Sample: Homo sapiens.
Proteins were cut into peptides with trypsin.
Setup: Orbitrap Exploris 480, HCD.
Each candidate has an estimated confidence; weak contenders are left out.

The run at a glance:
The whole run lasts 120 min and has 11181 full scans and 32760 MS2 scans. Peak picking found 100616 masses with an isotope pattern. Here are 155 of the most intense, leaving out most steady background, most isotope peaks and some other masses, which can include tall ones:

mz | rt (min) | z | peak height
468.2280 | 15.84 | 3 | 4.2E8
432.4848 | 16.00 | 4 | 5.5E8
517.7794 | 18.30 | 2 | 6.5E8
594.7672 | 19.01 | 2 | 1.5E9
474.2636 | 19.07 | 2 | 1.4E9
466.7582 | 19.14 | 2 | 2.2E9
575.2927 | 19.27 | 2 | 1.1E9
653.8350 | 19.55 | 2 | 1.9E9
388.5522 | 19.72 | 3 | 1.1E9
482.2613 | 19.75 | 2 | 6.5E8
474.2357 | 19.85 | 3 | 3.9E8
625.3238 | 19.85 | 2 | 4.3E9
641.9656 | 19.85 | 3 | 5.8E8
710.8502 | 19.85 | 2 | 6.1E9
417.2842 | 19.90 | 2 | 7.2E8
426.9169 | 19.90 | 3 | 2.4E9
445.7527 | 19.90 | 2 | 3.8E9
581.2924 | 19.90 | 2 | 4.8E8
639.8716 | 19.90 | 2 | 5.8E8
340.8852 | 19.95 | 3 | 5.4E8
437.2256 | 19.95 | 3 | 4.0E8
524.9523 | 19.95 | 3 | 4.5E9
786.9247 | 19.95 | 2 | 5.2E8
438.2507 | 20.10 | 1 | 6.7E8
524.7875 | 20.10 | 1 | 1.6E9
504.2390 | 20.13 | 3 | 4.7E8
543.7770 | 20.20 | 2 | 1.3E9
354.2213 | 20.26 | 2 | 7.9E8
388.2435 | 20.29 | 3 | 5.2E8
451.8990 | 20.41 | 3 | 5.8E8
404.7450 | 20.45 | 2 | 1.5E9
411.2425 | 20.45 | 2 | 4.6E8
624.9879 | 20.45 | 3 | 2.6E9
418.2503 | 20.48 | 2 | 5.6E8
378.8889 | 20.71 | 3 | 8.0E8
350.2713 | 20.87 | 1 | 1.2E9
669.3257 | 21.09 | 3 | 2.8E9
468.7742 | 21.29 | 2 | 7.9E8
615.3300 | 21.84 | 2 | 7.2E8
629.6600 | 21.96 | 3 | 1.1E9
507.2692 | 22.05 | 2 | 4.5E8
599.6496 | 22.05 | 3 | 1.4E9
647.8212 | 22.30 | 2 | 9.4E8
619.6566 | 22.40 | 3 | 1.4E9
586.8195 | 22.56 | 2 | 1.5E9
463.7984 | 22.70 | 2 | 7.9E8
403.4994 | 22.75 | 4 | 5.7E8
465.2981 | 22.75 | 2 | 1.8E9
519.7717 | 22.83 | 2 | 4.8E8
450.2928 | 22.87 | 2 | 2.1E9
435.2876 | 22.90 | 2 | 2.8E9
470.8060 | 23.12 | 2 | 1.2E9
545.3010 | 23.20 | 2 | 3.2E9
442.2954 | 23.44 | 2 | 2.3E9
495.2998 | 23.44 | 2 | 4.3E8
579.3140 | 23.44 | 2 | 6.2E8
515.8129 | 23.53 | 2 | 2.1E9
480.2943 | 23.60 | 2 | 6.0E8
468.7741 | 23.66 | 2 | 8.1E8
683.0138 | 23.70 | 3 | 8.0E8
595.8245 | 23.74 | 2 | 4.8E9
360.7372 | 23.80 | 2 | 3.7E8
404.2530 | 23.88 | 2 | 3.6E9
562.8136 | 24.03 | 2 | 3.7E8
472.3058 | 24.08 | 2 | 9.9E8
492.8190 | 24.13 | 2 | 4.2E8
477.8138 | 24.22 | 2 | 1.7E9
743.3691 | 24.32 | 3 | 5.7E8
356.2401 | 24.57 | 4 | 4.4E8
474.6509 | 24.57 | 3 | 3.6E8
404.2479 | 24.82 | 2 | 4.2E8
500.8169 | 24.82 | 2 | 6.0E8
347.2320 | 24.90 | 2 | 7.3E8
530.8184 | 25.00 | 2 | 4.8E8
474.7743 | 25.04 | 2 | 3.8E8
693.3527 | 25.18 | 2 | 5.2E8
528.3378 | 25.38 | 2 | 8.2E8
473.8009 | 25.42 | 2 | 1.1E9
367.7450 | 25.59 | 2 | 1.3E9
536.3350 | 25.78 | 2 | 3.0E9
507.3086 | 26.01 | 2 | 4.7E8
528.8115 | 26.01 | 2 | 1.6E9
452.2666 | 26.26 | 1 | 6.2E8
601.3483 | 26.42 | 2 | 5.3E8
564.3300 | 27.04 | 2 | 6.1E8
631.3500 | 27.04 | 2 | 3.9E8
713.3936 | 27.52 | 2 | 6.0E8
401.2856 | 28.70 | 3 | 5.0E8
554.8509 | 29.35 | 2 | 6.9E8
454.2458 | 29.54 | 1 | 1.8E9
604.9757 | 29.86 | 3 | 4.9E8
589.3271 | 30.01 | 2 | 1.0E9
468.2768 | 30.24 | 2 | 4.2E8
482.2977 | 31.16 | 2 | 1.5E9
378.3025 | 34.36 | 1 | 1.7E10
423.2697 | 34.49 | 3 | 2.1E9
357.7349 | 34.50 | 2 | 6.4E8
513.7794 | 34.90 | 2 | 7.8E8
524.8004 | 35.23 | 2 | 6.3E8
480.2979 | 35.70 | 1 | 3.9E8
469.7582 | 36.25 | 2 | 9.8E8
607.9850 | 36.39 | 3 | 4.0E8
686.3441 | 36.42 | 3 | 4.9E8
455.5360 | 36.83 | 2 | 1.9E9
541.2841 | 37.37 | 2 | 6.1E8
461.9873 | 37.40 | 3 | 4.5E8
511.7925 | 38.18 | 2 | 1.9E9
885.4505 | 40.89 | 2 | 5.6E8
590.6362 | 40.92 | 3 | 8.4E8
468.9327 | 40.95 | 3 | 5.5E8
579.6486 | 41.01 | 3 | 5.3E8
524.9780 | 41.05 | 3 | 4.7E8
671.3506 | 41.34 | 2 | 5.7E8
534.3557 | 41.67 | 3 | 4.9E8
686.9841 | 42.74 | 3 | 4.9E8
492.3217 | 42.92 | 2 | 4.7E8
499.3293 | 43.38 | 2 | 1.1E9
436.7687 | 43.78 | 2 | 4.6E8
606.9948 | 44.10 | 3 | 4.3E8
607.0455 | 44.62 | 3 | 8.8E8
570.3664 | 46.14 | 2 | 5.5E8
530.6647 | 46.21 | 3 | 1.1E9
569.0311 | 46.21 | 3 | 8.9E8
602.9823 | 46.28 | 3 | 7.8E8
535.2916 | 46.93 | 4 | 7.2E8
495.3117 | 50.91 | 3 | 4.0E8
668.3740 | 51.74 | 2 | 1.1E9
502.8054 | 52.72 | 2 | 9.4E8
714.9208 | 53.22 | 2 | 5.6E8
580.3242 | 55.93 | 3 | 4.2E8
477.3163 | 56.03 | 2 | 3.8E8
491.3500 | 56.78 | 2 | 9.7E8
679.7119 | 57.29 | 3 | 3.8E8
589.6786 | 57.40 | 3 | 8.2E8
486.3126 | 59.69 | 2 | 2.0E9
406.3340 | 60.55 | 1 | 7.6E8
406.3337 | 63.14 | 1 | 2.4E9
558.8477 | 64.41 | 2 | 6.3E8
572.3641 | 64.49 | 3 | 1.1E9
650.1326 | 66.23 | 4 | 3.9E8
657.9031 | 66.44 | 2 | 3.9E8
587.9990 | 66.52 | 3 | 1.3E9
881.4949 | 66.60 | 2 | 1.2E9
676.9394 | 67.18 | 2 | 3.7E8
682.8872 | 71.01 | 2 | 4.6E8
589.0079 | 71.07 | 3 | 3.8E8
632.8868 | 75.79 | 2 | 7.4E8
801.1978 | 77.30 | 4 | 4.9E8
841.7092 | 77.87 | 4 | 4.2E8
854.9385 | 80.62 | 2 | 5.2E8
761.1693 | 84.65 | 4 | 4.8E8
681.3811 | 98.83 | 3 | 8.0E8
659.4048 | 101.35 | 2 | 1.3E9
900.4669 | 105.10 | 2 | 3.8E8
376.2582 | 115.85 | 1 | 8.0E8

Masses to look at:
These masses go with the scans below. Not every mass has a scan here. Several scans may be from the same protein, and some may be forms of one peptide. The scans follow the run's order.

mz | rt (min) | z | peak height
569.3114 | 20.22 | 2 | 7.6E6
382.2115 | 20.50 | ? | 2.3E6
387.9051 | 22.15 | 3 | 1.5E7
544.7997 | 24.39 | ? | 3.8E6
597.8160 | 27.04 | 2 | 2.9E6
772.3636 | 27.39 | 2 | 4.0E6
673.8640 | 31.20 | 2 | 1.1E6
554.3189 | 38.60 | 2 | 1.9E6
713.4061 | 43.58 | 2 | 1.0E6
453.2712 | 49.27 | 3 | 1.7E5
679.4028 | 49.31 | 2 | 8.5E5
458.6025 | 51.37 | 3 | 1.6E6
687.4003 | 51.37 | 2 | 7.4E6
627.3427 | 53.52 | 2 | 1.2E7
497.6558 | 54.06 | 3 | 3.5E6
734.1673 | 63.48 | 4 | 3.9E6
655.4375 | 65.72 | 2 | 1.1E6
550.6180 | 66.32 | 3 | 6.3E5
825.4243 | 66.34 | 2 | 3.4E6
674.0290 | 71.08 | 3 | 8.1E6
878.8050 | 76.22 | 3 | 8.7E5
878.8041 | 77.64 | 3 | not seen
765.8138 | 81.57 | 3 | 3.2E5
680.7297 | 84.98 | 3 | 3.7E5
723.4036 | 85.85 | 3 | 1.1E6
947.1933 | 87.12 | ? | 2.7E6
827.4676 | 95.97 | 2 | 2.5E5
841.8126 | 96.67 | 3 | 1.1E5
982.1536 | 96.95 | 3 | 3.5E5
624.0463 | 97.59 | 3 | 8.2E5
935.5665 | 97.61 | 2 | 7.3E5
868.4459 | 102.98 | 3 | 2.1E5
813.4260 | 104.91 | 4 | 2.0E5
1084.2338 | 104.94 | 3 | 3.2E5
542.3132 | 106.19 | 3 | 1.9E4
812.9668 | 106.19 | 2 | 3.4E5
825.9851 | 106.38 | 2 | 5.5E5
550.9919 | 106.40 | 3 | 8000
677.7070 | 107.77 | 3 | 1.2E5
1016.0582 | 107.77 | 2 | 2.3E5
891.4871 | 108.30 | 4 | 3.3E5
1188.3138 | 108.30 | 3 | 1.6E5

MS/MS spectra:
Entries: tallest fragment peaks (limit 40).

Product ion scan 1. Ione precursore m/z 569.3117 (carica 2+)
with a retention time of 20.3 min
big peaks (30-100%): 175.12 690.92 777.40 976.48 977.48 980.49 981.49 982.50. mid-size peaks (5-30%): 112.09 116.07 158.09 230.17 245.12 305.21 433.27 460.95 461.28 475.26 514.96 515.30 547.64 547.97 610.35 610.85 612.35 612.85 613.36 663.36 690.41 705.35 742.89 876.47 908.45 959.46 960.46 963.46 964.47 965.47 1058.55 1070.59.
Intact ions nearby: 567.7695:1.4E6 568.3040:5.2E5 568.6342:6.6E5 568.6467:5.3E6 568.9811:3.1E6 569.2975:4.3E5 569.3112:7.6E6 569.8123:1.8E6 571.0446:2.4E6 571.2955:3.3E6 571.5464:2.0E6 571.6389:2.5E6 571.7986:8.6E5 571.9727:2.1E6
Candidate: (tmtpro)-QTENVSR (near certain)
Peaks accounted for: R-NH3 immonium 112.09, y1-NH3+ 158.09, y1+ 175.12, y2-NH3+ 245.12, intact tag 305.21, b1+ 433.27, y4+ 475.26, b3+ 663.36, y6+ 705.35, b4+ 777.40, b5+ 876.47

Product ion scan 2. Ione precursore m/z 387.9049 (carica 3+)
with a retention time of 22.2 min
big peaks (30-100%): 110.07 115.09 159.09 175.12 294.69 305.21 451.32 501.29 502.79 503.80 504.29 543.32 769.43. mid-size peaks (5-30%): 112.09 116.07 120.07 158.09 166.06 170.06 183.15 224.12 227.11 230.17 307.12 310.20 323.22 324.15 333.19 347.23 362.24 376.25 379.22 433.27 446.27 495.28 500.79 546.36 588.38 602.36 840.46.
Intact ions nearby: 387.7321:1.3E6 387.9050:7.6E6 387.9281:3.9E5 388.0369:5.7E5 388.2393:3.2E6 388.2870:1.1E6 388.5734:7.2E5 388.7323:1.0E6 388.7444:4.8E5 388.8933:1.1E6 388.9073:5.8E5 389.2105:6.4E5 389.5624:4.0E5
Candidate: (tmtpro)-ASRPLSAR (near certain)
Peaks accounted for: R-NH3 immonium 112.09, y1-NH3+ 158.09, y1+ 175.12, intact tag 305.21, b3++ 310.20, y3+ 333.19, b1+ 376.25, y4+ 446.27, y5+ 543.32, b3-NH3+ 602.36, y7-NH3+ 769.43

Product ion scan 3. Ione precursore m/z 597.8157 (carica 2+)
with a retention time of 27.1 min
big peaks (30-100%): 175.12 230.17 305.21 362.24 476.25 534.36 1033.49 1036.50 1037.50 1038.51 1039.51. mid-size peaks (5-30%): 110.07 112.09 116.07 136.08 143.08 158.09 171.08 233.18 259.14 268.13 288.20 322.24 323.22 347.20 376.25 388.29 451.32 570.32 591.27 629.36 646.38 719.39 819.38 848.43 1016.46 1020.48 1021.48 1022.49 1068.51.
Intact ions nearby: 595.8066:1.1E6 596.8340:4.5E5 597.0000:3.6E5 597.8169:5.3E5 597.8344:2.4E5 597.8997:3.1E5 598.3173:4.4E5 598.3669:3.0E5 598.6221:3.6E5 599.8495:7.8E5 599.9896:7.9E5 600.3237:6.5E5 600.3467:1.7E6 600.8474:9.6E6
Candidate: (tmtpro)-AVEDEATR (near certain)
Peaks accounted for: R-NH3 immonium 112.09, y1-NH3+ 158.09, y1+ 175.12, y2-NH3+ 259.14, intact tag 305.21, y3+ 347.20, b1+ 376.25, y4+ 476.25, y5+ 591.27, b4+ 719.39, y7+ 819.38, b5+ 848.43

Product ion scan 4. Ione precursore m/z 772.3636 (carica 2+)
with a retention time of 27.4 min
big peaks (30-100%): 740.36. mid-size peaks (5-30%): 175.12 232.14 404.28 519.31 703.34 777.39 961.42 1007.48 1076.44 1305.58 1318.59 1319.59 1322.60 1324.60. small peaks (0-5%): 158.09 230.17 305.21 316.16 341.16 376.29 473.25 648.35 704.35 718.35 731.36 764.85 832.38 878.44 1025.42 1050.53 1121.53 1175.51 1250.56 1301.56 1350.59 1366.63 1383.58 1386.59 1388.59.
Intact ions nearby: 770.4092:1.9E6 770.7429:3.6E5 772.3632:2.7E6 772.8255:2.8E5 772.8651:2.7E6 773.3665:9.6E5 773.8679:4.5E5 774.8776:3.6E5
Candidate: (tmtpro)-VDEETENTM(ox)R (near certain)
Peaks accounted for: y1-NH3+ 158.09, y1+ 175.12, intact tag 305.21, a1+ 376.29, b1+ 404.28, y4-CH4SO+ 473.25, b2+ 519.31, b3+ 648.35, y6-CH4SO+ 703.34, p-CH4SO++ 740.36, b4+ 777.39, y7-CH4SO+ 832.38, b5+ 878.44, y8-CH4SO+ 961.42, b6+ 1007.48, y8+ 1025.42, y9-CH4SO+ 1076.44, b7+ 1121.53

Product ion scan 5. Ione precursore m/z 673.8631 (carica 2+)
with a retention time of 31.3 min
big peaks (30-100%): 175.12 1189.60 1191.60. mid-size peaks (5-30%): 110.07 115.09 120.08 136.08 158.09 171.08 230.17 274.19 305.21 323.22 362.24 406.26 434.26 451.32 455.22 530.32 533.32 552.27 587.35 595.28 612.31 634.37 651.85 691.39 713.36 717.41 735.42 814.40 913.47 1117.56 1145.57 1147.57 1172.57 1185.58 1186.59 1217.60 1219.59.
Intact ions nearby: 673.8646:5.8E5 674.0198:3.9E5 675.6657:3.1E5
Candidate: (tmtpro)-EVTTPPNQ(deam)R (very likely)
Peaks accounted for: y1-NH3+ 158.09, y1+ 175.12, intact tag 305.21, a1+ 406.26, b1+ 434.26, b2+ 533.32, y5-NH3+ 595.28, y5+ 612.31, b3+ 634.37, y6+ 713.36, b4-H2O+ 717.41, b4+ 735.42, y7+ 814.40, y8+ 913.47

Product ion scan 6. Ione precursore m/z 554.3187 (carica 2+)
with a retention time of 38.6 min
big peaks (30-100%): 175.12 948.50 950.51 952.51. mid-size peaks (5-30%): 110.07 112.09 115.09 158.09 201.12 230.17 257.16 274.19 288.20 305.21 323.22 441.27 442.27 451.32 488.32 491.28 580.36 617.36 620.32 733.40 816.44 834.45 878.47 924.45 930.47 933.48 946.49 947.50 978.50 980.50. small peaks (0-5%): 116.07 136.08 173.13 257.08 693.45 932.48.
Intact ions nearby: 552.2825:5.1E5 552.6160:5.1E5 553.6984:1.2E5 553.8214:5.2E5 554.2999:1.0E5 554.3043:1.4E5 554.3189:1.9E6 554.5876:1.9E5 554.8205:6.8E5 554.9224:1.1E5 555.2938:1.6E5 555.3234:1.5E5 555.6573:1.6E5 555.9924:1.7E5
Candidate: (tmtpro)-GQ(deam)EITVR (near certain)
Peaks accounted for: R-NH3 immonium 112.09, y1-NH3+ 158.09, y1+ 175.12, y2-NH3+ 257.16, y2+ 274.19, intact tag 305.21, y4+ 488.32, b2+ 491.28, y5+ 617.36, b3+ 620.32, b4+ 733.40, b5-H2O+ 816.44, b5+ 834.45

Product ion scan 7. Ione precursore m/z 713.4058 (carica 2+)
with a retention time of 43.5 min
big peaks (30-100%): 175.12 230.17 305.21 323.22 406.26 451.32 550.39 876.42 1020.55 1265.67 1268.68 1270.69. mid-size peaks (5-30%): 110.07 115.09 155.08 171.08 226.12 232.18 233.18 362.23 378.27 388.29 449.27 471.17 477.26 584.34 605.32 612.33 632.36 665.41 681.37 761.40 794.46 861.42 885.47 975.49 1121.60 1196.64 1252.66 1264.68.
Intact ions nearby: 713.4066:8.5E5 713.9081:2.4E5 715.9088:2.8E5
Candidate: (tmtpro)-TPEEDVK(tmtpro) (near certain)
Peaks accounted for: intact tag 305.21, a1+ 378.27, b1+ 406.26, y1+ 451.32, int(PEED) 471.17, y2+ 550.39, b3+ 632.36, y3+ 665.41, b4+ 761.40, y4+ 794.46, b5+ 876.42, b6+ 975.49, y6+ 1020.55

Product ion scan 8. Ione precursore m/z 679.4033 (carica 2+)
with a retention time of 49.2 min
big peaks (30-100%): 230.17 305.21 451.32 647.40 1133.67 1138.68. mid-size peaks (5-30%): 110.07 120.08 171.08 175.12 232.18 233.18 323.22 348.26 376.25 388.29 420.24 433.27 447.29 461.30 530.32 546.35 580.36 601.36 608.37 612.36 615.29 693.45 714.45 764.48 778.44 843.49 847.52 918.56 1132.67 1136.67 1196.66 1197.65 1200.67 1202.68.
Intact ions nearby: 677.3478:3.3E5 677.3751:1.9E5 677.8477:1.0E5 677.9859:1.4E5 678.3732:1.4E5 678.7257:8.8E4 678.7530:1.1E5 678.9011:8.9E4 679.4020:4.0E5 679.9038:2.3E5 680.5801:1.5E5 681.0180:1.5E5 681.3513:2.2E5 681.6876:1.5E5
Candidate: (tmtpro)-AAM(ox)ALEK(tmtpro) (near certain)
Peaks accounted for: intact tag 305.21, a1+ 348.26, b1+ 376.25, b2+ 447.29, y1+ 451.32, b3-CH4SO+ 530.32, y2+ 580.36, b4-CH4SO+ 601.36, p-CH4SO++ 647.40, y3+ 693.45, b5-CH4SO+ 714.45, y4+ 764.48, b5+ 778.44, b6-CH4SO+ 843.49, y5-CH4SO+ 847.52, y6-CH4SO+ 918.56

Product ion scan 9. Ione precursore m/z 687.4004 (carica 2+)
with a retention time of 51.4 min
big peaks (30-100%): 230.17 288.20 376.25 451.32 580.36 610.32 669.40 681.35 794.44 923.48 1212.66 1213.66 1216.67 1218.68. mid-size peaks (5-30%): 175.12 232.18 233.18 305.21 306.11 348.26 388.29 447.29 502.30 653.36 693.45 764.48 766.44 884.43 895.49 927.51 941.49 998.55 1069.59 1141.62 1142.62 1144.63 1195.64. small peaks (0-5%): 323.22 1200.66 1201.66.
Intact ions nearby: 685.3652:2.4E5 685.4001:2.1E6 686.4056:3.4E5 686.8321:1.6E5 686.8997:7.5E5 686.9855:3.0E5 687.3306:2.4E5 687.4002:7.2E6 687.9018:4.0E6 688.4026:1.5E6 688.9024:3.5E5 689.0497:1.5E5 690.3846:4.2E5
Relative to scan 8, the neutral mass is about 15.99 Da heavier. Recurring here: scan 8's b1+, b2+, y1+, y2+, y3+ and y4+. Moved by the same mass: that scan's b5+ to 794.44.
Candidate: (tmtpro)-AAM(diox)ALEK(tmtpro) (very likely)
Peaks accounted for: intact tag 305.21, int(AM(diox)A) 306.11, a1+ 348.26, b1+ 376.25, b2+ 447.29, y1+ 451.32, y2+ 580.36, b3+ 610.32, a4+ 653.36, b4+ 681.35, y3+ 693.45, y4+ 764.48, a5+ 766.44, b5+ 794.44, a6+ 895.49, b6+ 923.48, y5+ 927.51, y6+ 998.55

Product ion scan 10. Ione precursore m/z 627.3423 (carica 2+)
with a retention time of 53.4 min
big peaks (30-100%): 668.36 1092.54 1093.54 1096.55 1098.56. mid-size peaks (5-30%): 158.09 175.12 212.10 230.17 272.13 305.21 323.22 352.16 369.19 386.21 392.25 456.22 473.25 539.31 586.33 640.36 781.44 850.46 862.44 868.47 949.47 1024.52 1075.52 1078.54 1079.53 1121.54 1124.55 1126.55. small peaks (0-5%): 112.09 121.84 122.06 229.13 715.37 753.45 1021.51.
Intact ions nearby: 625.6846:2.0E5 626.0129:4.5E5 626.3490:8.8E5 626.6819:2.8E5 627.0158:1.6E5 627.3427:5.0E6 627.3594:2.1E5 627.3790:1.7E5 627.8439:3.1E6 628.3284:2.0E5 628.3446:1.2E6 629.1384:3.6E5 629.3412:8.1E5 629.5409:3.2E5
Candidate: (tmtpro)-SFEISPNR (near certain)
Peaks accounted for: R-NH3 immonium 112.09, y1-NH3+ 158.09, y1+ 175.12, y2-NH3+ 272.13, intact tag 305.21, y3-NH3+ 369.19, y3+ 386.21, b1+ 392.25, y4-NH3+ 456.22, y4+ 473.25, b2+ 539.31, y5+ 586.33, a3+ 640.36, b3+ 668.36, y6+ 715.37, a4+ 753.45, b4+ 781.44, b5-H2O+ 850.46, y7+ 862.44, b5+ 868.47

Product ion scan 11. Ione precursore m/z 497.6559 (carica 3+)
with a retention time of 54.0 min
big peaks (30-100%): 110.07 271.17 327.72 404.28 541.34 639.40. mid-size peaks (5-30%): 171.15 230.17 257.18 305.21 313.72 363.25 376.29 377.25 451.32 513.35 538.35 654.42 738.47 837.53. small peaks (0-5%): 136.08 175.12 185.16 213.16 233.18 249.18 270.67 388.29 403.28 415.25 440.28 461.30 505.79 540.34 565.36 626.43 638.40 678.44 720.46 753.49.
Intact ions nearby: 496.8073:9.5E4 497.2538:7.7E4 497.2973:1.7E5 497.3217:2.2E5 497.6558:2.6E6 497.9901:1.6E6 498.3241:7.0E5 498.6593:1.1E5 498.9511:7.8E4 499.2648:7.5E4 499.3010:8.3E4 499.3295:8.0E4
Candidate: (tmtpro)-VHIVVTSK(tmtpro) (near certain)
Peaks accounted for: H immonium 110.07, int(IV-CO) 185.16, int(IV) 213.16, b2++ 271.17, intact tag 305.21, b3++ 327.72, a1+ 376.29, b4++ 377.25, b1+ 404.28, y1+ 451.32, a2+ 513.35, y2+ 538.35, b2+ 541.34, a3+ 626.43, y3+ 639.40, b3+ 654.42, y4-H2O+ 720.46, y4+ 738.47, b4+ 753.49, y5+ 837.53

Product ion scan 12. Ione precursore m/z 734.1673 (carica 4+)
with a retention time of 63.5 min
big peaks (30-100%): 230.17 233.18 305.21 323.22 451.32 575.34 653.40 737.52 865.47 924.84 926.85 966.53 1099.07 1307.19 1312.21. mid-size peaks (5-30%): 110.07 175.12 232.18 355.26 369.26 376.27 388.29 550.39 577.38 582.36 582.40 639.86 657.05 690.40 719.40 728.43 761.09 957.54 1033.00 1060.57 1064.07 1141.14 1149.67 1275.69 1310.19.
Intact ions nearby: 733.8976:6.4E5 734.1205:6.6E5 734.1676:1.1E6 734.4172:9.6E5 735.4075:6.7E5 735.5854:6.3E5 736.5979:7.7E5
Candidate: unassigned

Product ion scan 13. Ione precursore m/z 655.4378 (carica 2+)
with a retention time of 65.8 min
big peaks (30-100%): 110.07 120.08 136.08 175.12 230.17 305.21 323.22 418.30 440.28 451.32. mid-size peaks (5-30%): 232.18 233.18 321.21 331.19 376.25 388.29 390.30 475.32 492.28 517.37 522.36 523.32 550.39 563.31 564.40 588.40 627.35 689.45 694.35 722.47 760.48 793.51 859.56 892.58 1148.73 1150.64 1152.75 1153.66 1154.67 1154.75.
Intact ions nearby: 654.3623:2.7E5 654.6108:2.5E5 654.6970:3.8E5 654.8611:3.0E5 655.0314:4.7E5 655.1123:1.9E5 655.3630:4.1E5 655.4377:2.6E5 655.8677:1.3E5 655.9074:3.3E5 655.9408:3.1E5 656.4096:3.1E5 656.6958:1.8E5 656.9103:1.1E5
Candidate: (tmtpro)-LVATAVK(tmtpro) (near certain)
Peaks accounted for: intact tag 305.21, a1+ 390.30, b1+ 418.30, y1+ 451.32, b2+ 517.37, y2+ 550.39, b3+ 588.40, b4+ 689.45, y4+ 722.47, b5+ 760.48, y5+ 793.51, b6+ 859.56, y6+ 892.58

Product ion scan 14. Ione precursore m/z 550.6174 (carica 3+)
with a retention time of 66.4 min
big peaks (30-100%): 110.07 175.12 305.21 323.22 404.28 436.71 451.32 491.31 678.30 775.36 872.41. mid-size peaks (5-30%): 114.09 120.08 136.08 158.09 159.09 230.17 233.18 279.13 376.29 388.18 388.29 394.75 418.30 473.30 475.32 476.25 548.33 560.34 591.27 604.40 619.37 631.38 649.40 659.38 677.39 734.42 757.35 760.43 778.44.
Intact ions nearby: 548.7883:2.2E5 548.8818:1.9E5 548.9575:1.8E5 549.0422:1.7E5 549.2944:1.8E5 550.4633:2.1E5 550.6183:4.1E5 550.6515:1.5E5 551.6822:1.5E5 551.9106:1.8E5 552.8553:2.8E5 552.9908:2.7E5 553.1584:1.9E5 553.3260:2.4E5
Candidate: (tmtpro)-VSWTPPSDSVDR (near certain)
Peaks accounted for: y1-NH3+ 158.09, W immonium 159.09, y1+ 175.12, intact tag 305.21, a1+ 376.29, y7++ 388.18, b1+ 404.28, y8++ 436.71, b2-H2O+ 473.30, y4+ 476.25, b2+ 491.31, y5+ 591.27, a3+ 649.40, b3-H2O+ 659.38, b3+ 677.39, y6+ 678.30, y7-H2O+ 757.35, b4-H2O+ 760.43, y7+ 775.36, b4+ 778.44, y8+ 872.41

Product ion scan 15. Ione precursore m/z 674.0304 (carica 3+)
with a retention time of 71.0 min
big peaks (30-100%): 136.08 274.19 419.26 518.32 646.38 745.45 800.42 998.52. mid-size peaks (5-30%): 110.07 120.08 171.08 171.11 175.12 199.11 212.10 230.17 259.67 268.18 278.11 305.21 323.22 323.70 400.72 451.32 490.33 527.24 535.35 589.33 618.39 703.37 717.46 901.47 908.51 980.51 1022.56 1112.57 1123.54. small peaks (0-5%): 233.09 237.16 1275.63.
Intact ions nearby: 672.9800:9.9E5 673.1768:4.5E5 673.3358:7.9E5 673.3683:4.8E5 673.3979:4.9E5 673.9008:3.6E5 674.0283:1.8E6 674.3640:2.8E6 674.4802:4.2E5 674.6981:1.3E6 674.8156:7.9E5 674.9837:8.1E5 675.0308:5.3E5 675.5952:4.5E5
Candidate: (tmtpro)-NVQVYNPTPNSLDVR (near certain)
Peaks accounted for: Y immonium 136.08, int(PT-CO) 171.11, y1+ 175.12, int(PT) 199.11, int(NP) 212.10, y2+ 274.19, int(YN) 278.11, intact tag 305.21, y7++ 400.72, b1+ 419.26, a2+ 490.33, b2+ 518.32, int(PNSLD) 527.24, y5+ 589.33, a3+ 618.39, b3+ 646.38, y6+ 703.37, a4+ 717.46, b4+ 745.45, y7+ 800.42, y8+ 901.47, b5+ 908.51, y9-H2O+ 980.51, y9+ 998.52, b6+ 1022.56, y10+ 1112.57, y11+ 1275.63

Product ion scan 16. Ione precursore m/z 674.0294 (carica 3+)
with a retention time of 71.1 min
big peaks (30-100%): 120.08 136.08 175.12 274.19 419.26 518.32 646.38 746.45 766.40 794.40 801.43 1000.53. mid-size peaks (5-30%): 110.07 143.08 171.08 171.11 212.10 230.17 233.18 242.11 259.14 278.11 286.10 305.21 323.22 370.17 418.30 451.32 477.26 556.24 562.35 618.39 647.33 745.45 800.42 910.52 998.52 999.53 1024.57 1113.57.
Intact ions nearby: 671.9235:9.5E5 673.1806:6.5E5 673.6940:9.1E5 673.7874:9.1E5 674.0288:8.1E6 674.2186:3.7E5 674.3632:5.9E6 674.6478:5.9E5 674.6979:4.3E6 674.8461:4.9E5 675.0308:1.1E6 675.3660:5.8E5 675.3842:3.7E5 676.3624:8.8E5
Same precursor as scan 15 and at about the same time. The peaks in common include that scan's b1+, b2+, b3+, b4+, y1+, y2+, y7+ and y9+.
Candidate: (tmtpro)-NVQVYNPTPNSLDVR (near certain)
Peaks accounted for: Y immonium 136.08, y1+ 175.12, int(NP) 212.10, y2+ 274.19, int(YN) 278.11, intact tag 305.21, b1+ 419.26, b2+ 518.32, a3+ 618.39, b3+ 646.38, b4+ 745.45, y7+ 800.42, y9+ 998.52

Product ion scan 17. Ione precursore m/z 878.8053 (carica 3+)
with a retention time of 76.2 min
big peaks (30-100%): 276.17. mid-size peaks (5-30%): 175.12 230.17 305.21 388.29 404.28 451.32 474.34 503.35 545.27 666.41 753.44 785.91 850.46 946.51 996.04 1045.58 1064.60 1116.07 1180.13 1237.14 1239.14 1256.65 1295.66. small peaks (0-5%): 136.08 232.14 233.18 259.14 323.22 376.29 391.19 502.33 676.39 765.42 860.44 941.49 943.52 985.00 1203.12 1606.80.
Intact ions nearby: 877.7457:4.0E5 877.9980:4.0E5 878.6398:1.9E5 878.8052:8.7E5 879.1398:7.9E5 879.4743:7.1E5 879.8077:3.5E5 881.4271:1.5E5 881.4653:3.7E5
Candidate: (tmtpro)-VVYSPVDGTRPSESIVVPGN(deam)TR (near certain)
Peaks accounted for: Y immonium 136.08, y1+ 175.12, y2-NH3+ 259.14, y2+ 276.17, intact tag 305.21, a1+ 376.29, y3+ 391.19, b1+ 404.28, b2+ 503.35, y5+ 545.27, b3+ 666.41, b4+ 753.44, y15++ 785.91, y18++ 941.49, y9+ 943.52, b15++ 946.51, y19++ 985.00, b16++ 996.04, b17++ 1045.58, b7+ 1064.60, y21++ 1116.07, b20++ 1180.13, y12+ 1256.65

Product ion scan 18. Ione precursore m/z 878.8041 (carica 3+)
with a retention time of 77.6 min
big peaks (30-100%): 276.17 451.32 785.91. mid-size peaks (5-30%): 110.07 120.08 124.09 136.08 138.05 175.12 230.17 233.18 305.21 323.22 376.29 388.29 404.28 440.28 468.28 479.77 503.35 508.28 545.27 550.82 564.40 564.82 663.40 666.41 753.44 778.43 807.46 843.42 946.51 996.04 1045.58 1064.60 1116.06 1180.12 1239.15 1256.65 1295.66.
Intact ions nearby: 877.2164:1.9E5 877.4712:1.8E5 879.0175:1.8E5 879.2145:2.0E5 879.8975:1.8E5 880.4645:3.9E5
The same precursor as scan 17. Recurring here: that scan's b17++, b20++, y1+, y2+, y5+, y12+, y15++ and y21++.
Candidate: (tmtpro)-VVYSPVDGTRPSESIVVPGN(deam)TR (near certain)
Peaks accounted for: Y immonium 136.08, y1+ 175.12, y2+ 276.17, intact tag 305.21, a1+ 376.29, b1+ 404.28, b2+ 503.35, y5+ 545.27, b3+ 666.41, b4+ 753.44, y15++ 785.91, y16++ 843.42, b15++ 946.51, b16++ 996.04, b17++ 1045.58, b7+ 1064.60, y21++ 1116.06, b20++ 1180.12, y12+ 1256.65

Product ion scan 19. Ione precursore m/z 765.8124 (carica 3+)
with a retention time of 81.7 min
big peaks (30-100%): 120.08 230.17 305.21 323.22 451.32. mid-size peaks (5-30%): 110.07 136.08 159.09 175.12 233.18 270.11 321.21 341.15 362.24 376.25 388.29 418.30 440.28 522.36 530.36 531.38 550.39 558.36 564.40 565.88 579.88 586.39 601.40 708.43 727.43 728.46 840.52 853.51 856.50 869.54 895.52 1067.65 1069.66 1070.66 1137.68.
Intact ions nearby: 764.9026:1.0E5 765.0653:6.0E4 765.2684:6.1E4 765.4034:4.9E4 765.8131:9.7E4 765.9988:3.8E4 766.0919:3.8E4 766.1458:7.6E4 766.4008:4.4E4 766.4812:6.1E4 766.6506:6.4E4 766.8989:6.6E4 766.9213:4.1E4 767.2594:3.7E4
Candidate: (tmtpro)-GPVPAK(tmtpro)PTVLFEK(tmtpro) (very likely)
Peaks accounted for: F immonium 120.08, intact tag 305.21, b1+ 362.24, y1+ 451.32, a3+ 530.36, b3+ 558.36, b6++ 579.88, int(PAK(tmtpro)) 601.40, b5-H2O+ 708.43, y3+ 727.43, b9++ 728.46, y4+ 840.52, y10++ 869.54, y7+ 1137.68

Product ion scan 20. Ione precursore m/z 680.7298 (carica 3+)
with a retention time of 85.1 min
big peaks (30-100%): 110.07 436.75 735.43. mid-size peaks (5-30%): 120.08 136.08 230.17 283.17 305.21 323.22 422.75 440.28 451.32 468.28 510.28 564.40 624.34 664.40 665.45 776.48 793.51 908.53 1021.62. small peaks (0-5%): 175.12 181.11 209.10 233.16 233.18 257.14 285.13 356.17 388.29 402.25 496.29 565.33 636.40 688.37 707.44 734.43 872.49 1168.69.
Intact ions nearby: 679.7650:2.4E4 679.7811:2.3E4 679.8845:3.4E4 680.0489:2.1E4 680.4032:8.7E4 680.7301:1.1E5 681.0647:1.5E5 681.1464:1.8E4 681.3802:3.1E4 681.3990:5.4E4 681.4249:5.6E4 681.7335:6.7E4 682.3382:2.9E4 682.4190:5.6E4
Candidate: (tmtpro)-YPVAHFIDQTLK(tmtpro) (near certain)
Peaks accounted for: H immonium 110.07, F immonium 120.08, Y immonium 136.08, int(AH-CO) 181.11, int(AH) 209.10, int(HF-CO) 257.14, int(HF) 285.13, intact tag 305.21, int(AHF) 356.17, b5++ 436.75, a1+ 440.28, y1+ 451.32, b1+ 468.28, b6++ 510.28, y2+ 564.40, b2+ 565.33, b8++ 624.34, a3+ 636.40, b3+ 664.40, y3+ 665.45, b9++ 688.37, a4+ 707.44, b4+ 735.43, y4-NH3+ 776.48, y4+ 793.51, b5+ 872.49, y5+ 908.53, y6+ 1021.62, y7+ 1168.69

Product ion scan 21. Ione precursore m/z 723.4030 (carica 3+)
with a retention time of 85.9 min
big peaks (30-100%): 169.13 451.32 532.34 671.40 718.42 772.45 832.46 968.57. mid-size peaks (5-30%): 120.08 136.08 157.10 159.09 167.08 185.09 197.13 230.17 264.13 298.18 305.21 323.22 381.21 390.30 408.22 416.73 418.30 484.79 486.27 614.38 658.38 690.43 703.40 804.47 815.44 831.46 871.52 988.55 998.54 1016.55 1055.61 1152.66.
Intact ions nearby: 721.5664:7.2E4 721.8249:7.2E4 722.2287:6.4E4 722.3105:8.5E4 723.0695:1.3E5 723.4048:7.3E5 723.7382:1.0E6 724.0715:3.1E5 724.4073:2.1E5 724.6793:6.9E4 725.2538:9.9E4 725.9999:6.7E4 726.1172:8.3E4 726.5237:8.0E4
Candidate: (tmtpro)-LNWNPSPSPVTGYK(tmtpro) (near certain)
Peaks accounted for: Y immonium 136.08, int(PS-CO) 157.10, W immonium 159.09, int(PS-H2O) 167.08, int(PV-CO) 169.13, int(PS) 185.09, int(PV) 197.13, int(PVT) 298.18, intact tag 305.21, int(PSPV) 381.21, a1+ 390.30, b1+ 418.30, y1+ 451.32, y6++ 484.79, b2+ 532.34, y2+ 614.38, y3+ 671.40, a3+ 690.43, b3+ 718.42, y4+ 772.45, a4+ 804.47, b4-NH3+ 815.44, b4+ 832.46, y5+ 871.52, y6+ 968.57, a6+ 988.55, b6-H2O+ 998.54, b6+ 1016.55, y7+ 1055.61, y8+ 1152.66

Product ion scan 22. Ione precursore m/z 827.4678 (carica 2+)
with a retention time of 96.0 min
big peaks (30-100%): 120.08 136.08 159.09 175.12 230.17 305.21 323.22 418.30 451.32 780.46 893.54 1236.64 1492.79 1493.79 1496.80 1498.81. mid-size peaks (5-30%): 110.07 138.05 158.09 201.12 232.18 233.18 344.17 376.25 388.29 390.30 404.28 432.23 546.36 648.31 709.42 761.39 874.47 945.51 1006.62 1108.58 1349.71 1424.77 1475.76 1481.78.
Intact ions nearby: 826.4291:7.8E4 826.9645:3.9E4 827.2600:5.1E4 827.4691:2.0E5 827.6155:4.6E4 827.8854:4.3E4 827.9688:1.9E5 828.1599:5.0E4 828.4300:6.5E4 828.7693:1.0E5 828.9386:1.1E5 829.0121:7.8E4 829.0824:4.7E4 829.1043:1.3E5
Candidate: (tmtpro)-LQYAIISEAWR (near certain)
Peaks accounted for: Y immonium 136.08, y1-NH3+ 158.09, W immonium 159.09, y1+ 175.12, intact tag 305.21, y2-NH3+ 344.17, a1+ 390.30, b1+ 418.30, y3+ 432.23, b2+ 546.36, y5+ 648.31, b3+ 709.42, y6+ 761.39, b4+ 780.46, y7+ 874.47, b5+ 893.54, y8+ 945.51, b6+ 1006.62, y9+ 1108.58, y10+ 1236.64

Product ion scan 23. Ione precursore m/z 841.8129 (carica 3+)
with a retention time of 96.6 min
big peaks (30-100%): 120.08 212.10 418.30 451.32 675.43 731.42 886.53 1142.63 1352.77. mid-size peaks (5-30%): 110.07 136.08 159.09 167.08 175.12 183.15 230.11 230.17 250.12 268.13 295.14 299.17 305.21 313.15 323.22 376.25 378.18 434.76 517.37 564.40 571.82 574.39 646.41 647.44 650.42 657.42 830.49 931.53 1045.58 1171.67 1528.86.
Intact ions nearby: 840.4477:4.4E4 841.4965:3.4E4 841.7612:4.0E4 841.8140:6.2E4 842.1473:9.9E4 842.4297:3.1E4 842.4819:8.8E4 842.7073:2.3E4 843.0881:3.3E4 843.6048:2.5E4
Candidate: (tmtpro)-LVGTPNPSTPLPNTVPQFIAR (near certain)
Peaks accounted for: F immonium 120.08, y1+ 175.12, int(PN) 212.10, int(TPN-H2O) 295.14, intact tag 305.21, int(TPN) 313.15, b1+ 418.30, b2+ 517.37, y10++ 571.82, b3+ 574.39, a4+ 647.44, b4-H2O+ 657.42, b4+ 675.43, y6+ 731.42, y7+ 830.49, b6+ 886.53, y8+ 931.53, y9+ 1045.58, y10+ 1142.63, b9+ 1171.67, y12+ 1352.77

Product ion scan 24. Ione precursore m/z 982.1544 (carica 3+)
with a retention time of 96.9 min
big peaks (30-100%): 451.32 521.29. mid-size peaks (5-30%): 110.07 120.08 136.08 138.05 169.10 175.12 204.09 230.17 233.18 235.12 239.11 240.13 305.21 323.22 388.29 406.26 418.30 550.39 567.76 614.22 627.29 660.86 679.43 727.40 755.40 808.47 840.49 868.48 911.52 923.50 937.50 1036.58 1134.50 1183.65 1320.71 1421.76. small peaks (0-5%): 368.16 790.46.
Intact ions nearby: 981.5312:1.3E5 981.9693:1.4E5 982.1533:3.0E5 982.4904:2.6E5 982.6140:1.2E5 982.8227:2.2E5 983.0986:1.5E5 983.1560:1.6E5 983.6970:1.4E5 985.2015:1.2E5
Candidate: (tmtpro)-TDPHLC(triox)DFLETHFLDEEVK(tmtpro) (very likely)
Peaks accounted for: H immonium 110.07, F immonium 120.08, int(PH) 235.12, int(TH) 239.11, intact tag 305.21, int(ETH) 368.16, b1+ 406.26, y1+ 451.32, b2+ 521.29, y2+ 550.39, b7++ 567.76, int(PHLC(triox)D) 614.22, y8++ 660.86, y3+ 679.43, a4+ 727.40, b4+ 755.40, y4-H2O+ 790.46, y4+ 808.47, a5+ 840.49, b5+ 868.48, y5+ 923.50, y6+ 1036.58, b7+ 1134.50, y7+ 1183.65, y8+ 1320.71, y9+ 1421.76

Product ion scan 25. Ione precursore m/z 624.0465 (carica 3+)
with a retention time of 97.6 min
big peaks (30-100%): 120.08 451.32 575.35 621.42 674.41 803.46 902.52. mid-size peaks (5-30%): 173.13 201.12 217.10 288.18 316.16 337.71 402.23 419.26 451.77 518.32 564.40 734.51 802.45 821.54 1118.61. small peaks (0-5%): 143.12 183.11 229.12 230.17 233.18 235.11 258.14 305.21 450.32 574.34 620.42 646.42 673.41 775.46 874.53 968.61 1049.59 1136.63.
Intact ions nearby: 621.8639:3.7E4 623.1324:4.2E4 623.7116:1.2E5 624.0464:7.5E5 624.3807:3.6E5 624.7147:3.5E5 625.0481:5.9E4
Candidate: (tmtpro)-NVGVEVFSLGIK(tmtpro) (near certain)
Peaks accounted for: F immonium 120.08, int(SL-CO) 173.13, int(SL-H2O) 183.11, int(SL) 201.12, int(FS-H2O) 217.10, int(VE) 229.12, int(FS) 235.11, int(SLG) 258.14, intact tag 305.21, b1+ 419.26, y1+ 451.32, b2+ 518.32, y2+ 564.40, b3+ 575.35, y3+ 621.42, a4+ 646.42, b4+ 674.41, y4+ 734.51, a5+ 775.46, b5+ 803.46, y5+ 821.54, a6+ 874.53, b6+ 902.52, y6+ 968.61, b7+ 1049.59, b8-H2O+ 1118.61, b8+ 1136.63

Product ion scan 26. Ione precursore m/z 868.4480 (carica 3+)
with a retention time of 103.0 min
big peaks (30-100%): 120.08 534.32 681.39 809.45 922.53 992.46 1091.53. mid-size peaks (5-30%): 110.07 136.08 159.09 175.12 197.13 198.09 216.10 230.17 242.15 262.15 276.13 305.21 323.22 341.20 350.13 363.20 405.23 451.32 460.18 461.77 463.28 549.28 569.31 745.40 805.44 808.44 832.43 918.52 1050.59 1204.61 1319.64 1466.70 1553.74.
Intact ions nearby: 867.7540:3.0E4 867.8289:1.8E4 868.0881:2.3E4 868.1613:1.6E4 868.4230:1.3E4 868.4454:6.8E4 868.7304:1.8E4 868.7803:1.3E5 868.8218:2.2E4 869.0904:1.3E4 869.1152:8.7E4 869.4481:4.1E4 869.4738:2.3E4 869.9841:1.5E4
Candidate: (tmtpro)-SAAFQIQSFDIVC(cam)SPVWTSR (near certain)
Peaks accounted for: F immonium 120.08, W immonium 159.09, y1+ 175.12, int(PV) 197.13, int(QS-H2O) 198.09, int(QS) 216.10, int(QI) 242.15, y2+ 262.15, int(FQ) 276.13, intact tag 305.21, int(SFD) 350.13, y3+ 363.20, b2+ 463.28, b3+ 534.32, y4+ 549.28, b4+ 681.39, y6+ 745.40, b5+ 809.45, y7+ 832.43, b6+ 922.53, y8+ 992.46, b7+ 1050.59, y9+ 1091.53, y10+ 1204.61, y11+ 1319.64, y12+ 1466.70, y13+ 1553.74

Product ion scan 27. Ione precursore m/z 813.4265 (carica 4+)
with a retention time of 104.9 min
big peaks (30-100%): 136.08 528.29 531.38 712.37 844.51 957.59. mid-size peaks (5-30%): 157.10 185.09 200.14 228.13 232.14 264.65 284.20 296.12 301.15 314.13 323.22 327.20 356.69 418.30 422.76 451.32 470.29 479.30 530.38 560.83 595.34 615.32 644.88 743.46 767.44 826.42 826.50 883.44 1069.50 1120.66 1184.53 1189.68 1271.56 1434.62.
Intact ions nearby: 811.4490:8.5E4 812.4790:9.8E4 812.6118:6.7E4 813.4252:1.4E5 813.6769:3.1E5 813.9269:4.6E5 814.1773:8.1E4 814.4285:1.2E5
Candidate: (tmtpro)-LIPDTLYSVNLVALYSDGEGNPSPAQGR (near certain)
Peaks accounted for: Y immonium 136.08, int(PS-CO) 157.10, int(PS) 185.09, int(NL-CO) 200.14, int(NL) 228.13, y2+ 232.14, y5++ 264.65, int(LVA) 284.20, int(PDT-H2O) 296.12, int(SVN) 301.15, int(PDT) 314.13, int(VNL) 327.20, y7++ 356.69, b1+ 418.30, y5+ 528.29, b2+ 531.38, y6+ 615.32, y7+ 712.37, b4+ 743.46, y8+ 826.42, b5-H2O+ 826.50, b5+ 844.51, y9+ 883.44, b6+ 957.59, y11+ 1069.50, b7+ 1120.66, y12+ 1184.53, b8-H2O+ 1189.68, y13+ 1271.56, y14+ 1434.62

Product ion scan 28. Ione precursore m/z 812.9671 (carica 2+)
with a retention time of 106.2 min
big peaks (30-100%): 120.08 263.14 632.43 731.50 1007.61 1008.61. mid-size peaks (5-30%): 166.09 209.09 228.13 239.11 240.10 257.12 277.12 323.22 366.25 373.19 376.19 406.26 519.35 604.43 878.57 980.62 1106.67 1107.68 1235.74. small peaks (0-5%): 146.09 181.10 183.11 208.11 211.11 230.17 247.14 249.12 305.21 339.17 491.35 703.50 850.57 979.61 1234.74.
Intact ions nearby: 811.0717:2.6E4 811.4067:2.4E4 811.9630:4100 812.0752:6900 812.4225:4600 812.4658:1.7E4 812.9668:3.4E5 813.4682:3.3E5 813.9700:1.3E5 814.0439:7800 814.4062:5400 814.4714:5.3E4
Candidate: (tmtpro)-TLLVFEVQQPF (near certain)
Peaks accounted for: F immonium 120.08, y1+ 166.09, int(VQ) 228.13, int(VF) 247.14, int(FE-CO) 249.12, int(QQ) 257.12, y2+ 263.14, int(FE) 277.12, intact tag 305.21, y3-H2O+ 373.19, int(VFE) 376.19, b1+ 406.26, a2+ 491.35, b2+ 519.35, a3+ 604.43, b3+ 632.43, a4+ 703.50, b4+ 731.50, a5+ 850.57, b5+ 878.57, a6+ 979.61, b6+ 1007.61, b7+ 1106.67, b8+ 1234.74

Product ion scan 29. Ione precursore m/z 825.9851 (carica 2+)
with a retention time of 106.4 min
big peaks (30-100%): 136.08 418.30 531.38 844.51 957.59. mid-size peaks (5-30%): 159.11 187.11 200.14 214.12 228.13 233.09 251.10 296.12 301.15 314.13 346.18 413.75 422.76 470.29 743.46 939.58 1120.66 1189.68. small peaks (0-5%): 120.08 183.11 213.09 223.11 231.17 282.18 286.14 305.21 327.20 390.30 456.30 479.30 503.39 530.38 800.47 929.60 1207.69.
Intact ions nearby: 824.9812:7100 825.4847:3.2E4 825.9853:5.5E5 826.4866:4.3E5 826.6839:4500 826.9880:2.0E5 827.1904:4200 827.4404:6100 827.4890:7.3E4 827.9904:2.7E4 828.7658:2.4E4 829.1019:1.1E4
Against scan 27, this peptide measures about 1599.72 Da lighter. Recurring here: that scan's b1+, b2+, b4+, b5+, b6+ and b7+.
Candidate: (tmtpro)-LIPDTLYSVNLV (near certain)
Peaks accounted for: Y immonium 136.08, int(SV-CO) 159.11, int(SV) 187.11, int(NL-CO) 200.14, int(PD) 213.09, int(VN) 214.12, int(YS-CO) 223.11, int(NL) 228.13, y2+ 231.17, int(YS-H2O) 233.09, int(YS) 251.10, int(PDT-H2O) 296.12, int(SVN) 301.15, intact tag 305.21, int(PDT) 314.13, y3-H2O+ 327.20, a1+ 390.30, b1+ 418.30, a2+ 503.39, b2+ 531.38, b4+ 743.46, b5+ 844.51, a6+ 929.60, b6-H2O+ 939.58, b6+ 957.59, b7+ 1120.66, b8-H2O+ 1189.68, b8+ 1207.69

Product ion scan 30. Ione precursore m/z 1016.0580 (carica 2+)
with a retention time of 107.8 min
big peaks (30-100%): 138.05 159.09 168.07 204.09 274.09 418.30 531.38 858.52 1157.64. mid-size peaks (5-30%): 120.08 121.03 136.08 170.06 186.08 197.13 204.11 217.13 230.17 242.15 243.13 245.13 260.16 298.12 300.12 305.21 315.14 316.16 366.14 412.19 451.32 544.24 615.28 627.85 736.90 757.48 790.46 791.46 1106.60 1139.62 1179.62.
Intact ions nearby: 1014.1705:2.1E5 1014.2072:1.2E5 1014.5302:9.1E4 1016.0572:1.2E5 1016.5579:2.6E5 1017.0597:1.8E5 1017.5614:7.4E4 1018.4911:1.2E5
Candidate: (tmtpro)-LLPETPSDPFAIWQI (very likely)
Peaks accounted for: F immonium 120.08, W immonium 159.09, y2-H2O+ 242.15, y2-NH3+ 243.13, y2+ 260.16, int(PSD) 300.12, intact tag 305.21, int(PFA) 316.16, b1+ 418.30, b2+ 531.38, int(PSDPF) 544.24, int(PSDPFA) 615.28, b4+ 757.48, b5+ 858.52, b8-H2O+ 1139.62, b8+ 1157.64

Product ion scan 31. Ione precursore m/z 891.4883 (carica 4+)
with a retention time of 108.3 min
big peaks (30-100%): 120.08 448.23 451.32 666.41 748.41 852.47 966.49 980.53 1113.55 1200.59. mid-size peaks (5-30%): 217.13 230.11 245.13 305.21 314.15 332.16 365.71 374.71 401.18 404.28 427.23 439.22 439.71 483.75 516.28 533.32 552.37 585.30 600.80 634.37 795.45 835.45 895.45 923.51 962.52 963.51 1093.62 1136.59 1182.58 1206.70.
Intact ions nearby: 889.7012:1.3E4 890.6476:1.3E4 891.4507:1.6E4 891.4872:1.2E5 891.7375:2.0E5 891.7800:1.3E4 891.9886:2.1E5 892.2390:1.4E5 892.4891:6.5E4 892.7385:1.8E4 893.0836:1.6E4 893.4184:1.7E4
Candidate: (tmtpro)-VETNM(ox)AFSPFSIASLLTQVLLGAGENTK(tmtpro) (near certain)
Peaks accounted for: F immonium 120.08, int(PF-CO) 217.13, int(TQ) 230.11, int(PF) 245.13, intact tag 305.21, int(FSP-H2O) 314.15, int(FSP) 332.16, b1+ 404.28, y1+ 451.32, int(PFSIA) 516.28, b2+ 533.32, y2+ 552.37, b3+ 634.37, y3+ 666.41, b4+ 748.41, y4+ 795.45, y5-NH3+ 835.45, y5+ 852.47, b5+ 895.45, y6+ 923.51, y7-H2O+ 962.52, y7-NH3+ 963.51, b6+ 966.49, y7+ 980.53, y8+ 1093.62, b7+ 1113.55, b8-CH4SO+ 1136.59, b8-H2O+ 1182.58, b8+ 1200.59, y9+ 1206.70

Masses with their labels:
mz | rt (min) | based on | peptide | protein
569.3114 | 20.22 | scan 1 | (tmtpro)-QTENVSR | MAP1S
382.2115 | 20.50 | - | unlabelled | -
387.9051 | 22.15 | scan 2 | (tmtpro)-ASRPLSAR | MAP1S
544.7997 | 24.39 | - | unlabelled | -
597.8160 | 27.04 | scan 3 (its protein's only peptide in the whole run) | (tmtpro)-AVEDEATR | TLN2 (rests on one peptide)
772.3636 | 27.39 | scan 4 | (tmtpro)-VDEETENTM(ox)R | COL12A1
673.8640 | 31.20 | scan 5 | (tmtpro)-EVTTPPNQ(deam)R | COL12A1
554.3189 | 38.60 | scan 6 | (tmtpro)-GQ(deam)EITVR | COL12A1
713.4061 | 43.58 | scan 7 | (tmtpro)-TPEEDVK(tmtpro) | COL12A1
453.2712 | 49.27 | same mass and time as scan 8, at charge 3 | (tmtpro)-AAM(ox)ALEK(tmtpro) | FTL
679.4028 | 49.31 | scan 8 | (tmtpro)-AAM(ox)ALEK(tmtpro) | FTL
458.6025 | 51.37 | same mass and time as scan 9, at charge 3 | (tmtpro)-AAM(diox)ALEK(tmtpro) | FTL
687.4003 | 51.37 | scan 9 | (tmtpro)-AAM(diox)ALEK(tmtpro) | FTL
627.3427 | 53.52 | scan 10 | (tmtpro)-SFEISPNR | COL12A1
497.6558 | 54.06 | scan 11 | (tmtpro)-VHIVVTSK(tmtpro) | COL12A1
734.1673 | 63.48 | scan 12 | unlabelled | -
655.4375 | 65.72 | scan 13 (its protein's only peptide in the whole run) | (tmtpro)-LVATAVK(tmtpro) | DHRS4 (rests on one peptide)
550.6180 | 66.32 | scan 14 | (tmtpro)-VSWTPPSDSVDR | COL12A1
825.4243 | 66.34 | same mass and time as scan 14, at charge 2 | (tmtpro)-VSWTPPSDSVDR | COL12A1
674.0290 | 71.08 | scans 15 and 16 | (tmtpro)-NVQVYNPTPNSLDVR | COL12A1
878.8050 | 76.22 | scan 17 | (tmtpro)-VVYSPVDGTRPSESIVVPGN(deam)TR | COL12A1
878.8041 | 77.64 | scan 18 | (tmtpro)-VVYSPVDGTRPSESIVVPGN(deam)TR | COL12A1
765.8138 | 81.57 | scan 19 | (tmtpro)-GPVPAK(tmtpro)PTVLFEK(tmtpro) | MAP1S
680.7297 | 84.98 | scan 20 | (tmtpro)-YPVAHFIDQTLK(tmtpro) | SERPING1
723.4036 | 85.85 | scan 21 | (tmtpro)-LNWNPSPSPVTGYK(tmtpro) | COL12A1
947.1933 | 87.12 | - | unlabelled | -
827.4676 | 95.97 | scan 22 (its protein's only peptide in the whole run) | (tmtpro)-LQYAIISEAWR | CRYL1 (rests on one peptide)
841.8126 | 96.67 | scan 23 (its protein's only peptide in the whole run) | (tmtpro)-LVGTPNPSTPLPNTVPQFIAR | RBPMS (rests on one peptide)
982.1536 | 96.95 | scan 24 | (tmtpro)-TDPHLC(triox)DFLETHFLDEEVK(tmtpro) | FTL
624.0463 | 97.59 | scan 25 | (tmtpro)-NVGVEVFSLGIK(tmtpro) | COL12A1
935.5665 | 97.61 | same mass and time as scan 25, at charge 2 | (tmtpro)-NVGVEVFSLGIK(tmtpro) | COL12A1
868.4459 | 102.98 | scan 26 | (tmtpro)-SAAFQIQSFDIVC(cam)SPVWTSR | COL12A1
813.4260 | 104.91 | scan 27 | (tmtpro)-LIPDTLYSVNLVALYSDGEGNPSPAQGR | COL12A1
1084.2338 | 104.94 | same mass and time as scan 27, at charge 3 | (tmtpro)-LIPDTLYSVNLVALYSDGEGNPSPAQGR | COL12A1
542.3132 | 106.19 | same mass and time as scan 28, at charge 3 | (tmtpro)-TLLVFEVQQPF | SERPING1
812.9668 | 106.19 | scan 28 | (tmtpro)-TLLVFEVQQPF | SERPING1
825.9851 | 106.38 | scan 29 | (tmtpro)-LIPDTLYSVNLV | COL12A1
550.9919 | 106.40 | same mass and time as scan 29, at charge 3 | (tmtpro)-LIPDTLYSVNLV | COL12A1
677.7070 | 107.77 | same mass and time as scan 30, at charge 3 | (tmtpro)-LLPETPSDPFAIWQI | COL12A1
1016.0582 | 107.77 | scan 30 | (tmtpro)-LLPETPSDPFAIWQI | COL12A1
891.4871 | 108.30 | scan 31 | (tmtpro)-VETNM(ox)AFSPFSIASLLTQVLLGAGENTK(tmtpro) | SERPING1
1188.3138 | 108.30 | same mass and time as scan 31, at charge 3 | (tmtpro)-VETNM(ox)AFSPFSIASLLTQVLLGAGENTK(tmtpro) | SERPING1

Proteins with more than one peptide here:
- Scans 1, 2 and 19: 3 peptides of Microtubule-associated protein 1S (MAP1S, Q66K74). These scans cover residues 375-387, 855-861 and 895-902 of its 1059 residues.
- Scans 4, 5, 6, 7, 10, 11, 14, 15, 16, 17, 18, 21, 25, 26, 27, 29 and 30: 15 peptides of Collagen alpha-1(XII) chain (COL12A1, Q99715). These scans cover residues 266-277, 352-365, 469-476, 767-775, 1004-1013, 1403-1414, 1602-1608, 1939-1953, 1966-1987, 1994-2021, 2245-2251, 2585-2599, 2651-2658 and 2698-2717 of its 3063 residues.
- Scans 8, 9 and 24: 2 peptides of Ferritin light chain (FTL, P02792). These scans cover residues 99-105 and 122-140 of its 175 residues.
- Scans 20, 28 and 31: 3 peptides of Plasma protease C1 inhibitor (SERPING1, P05155). These scans cover residues 163-190, 330-341 and 467-477 of its 500 residues.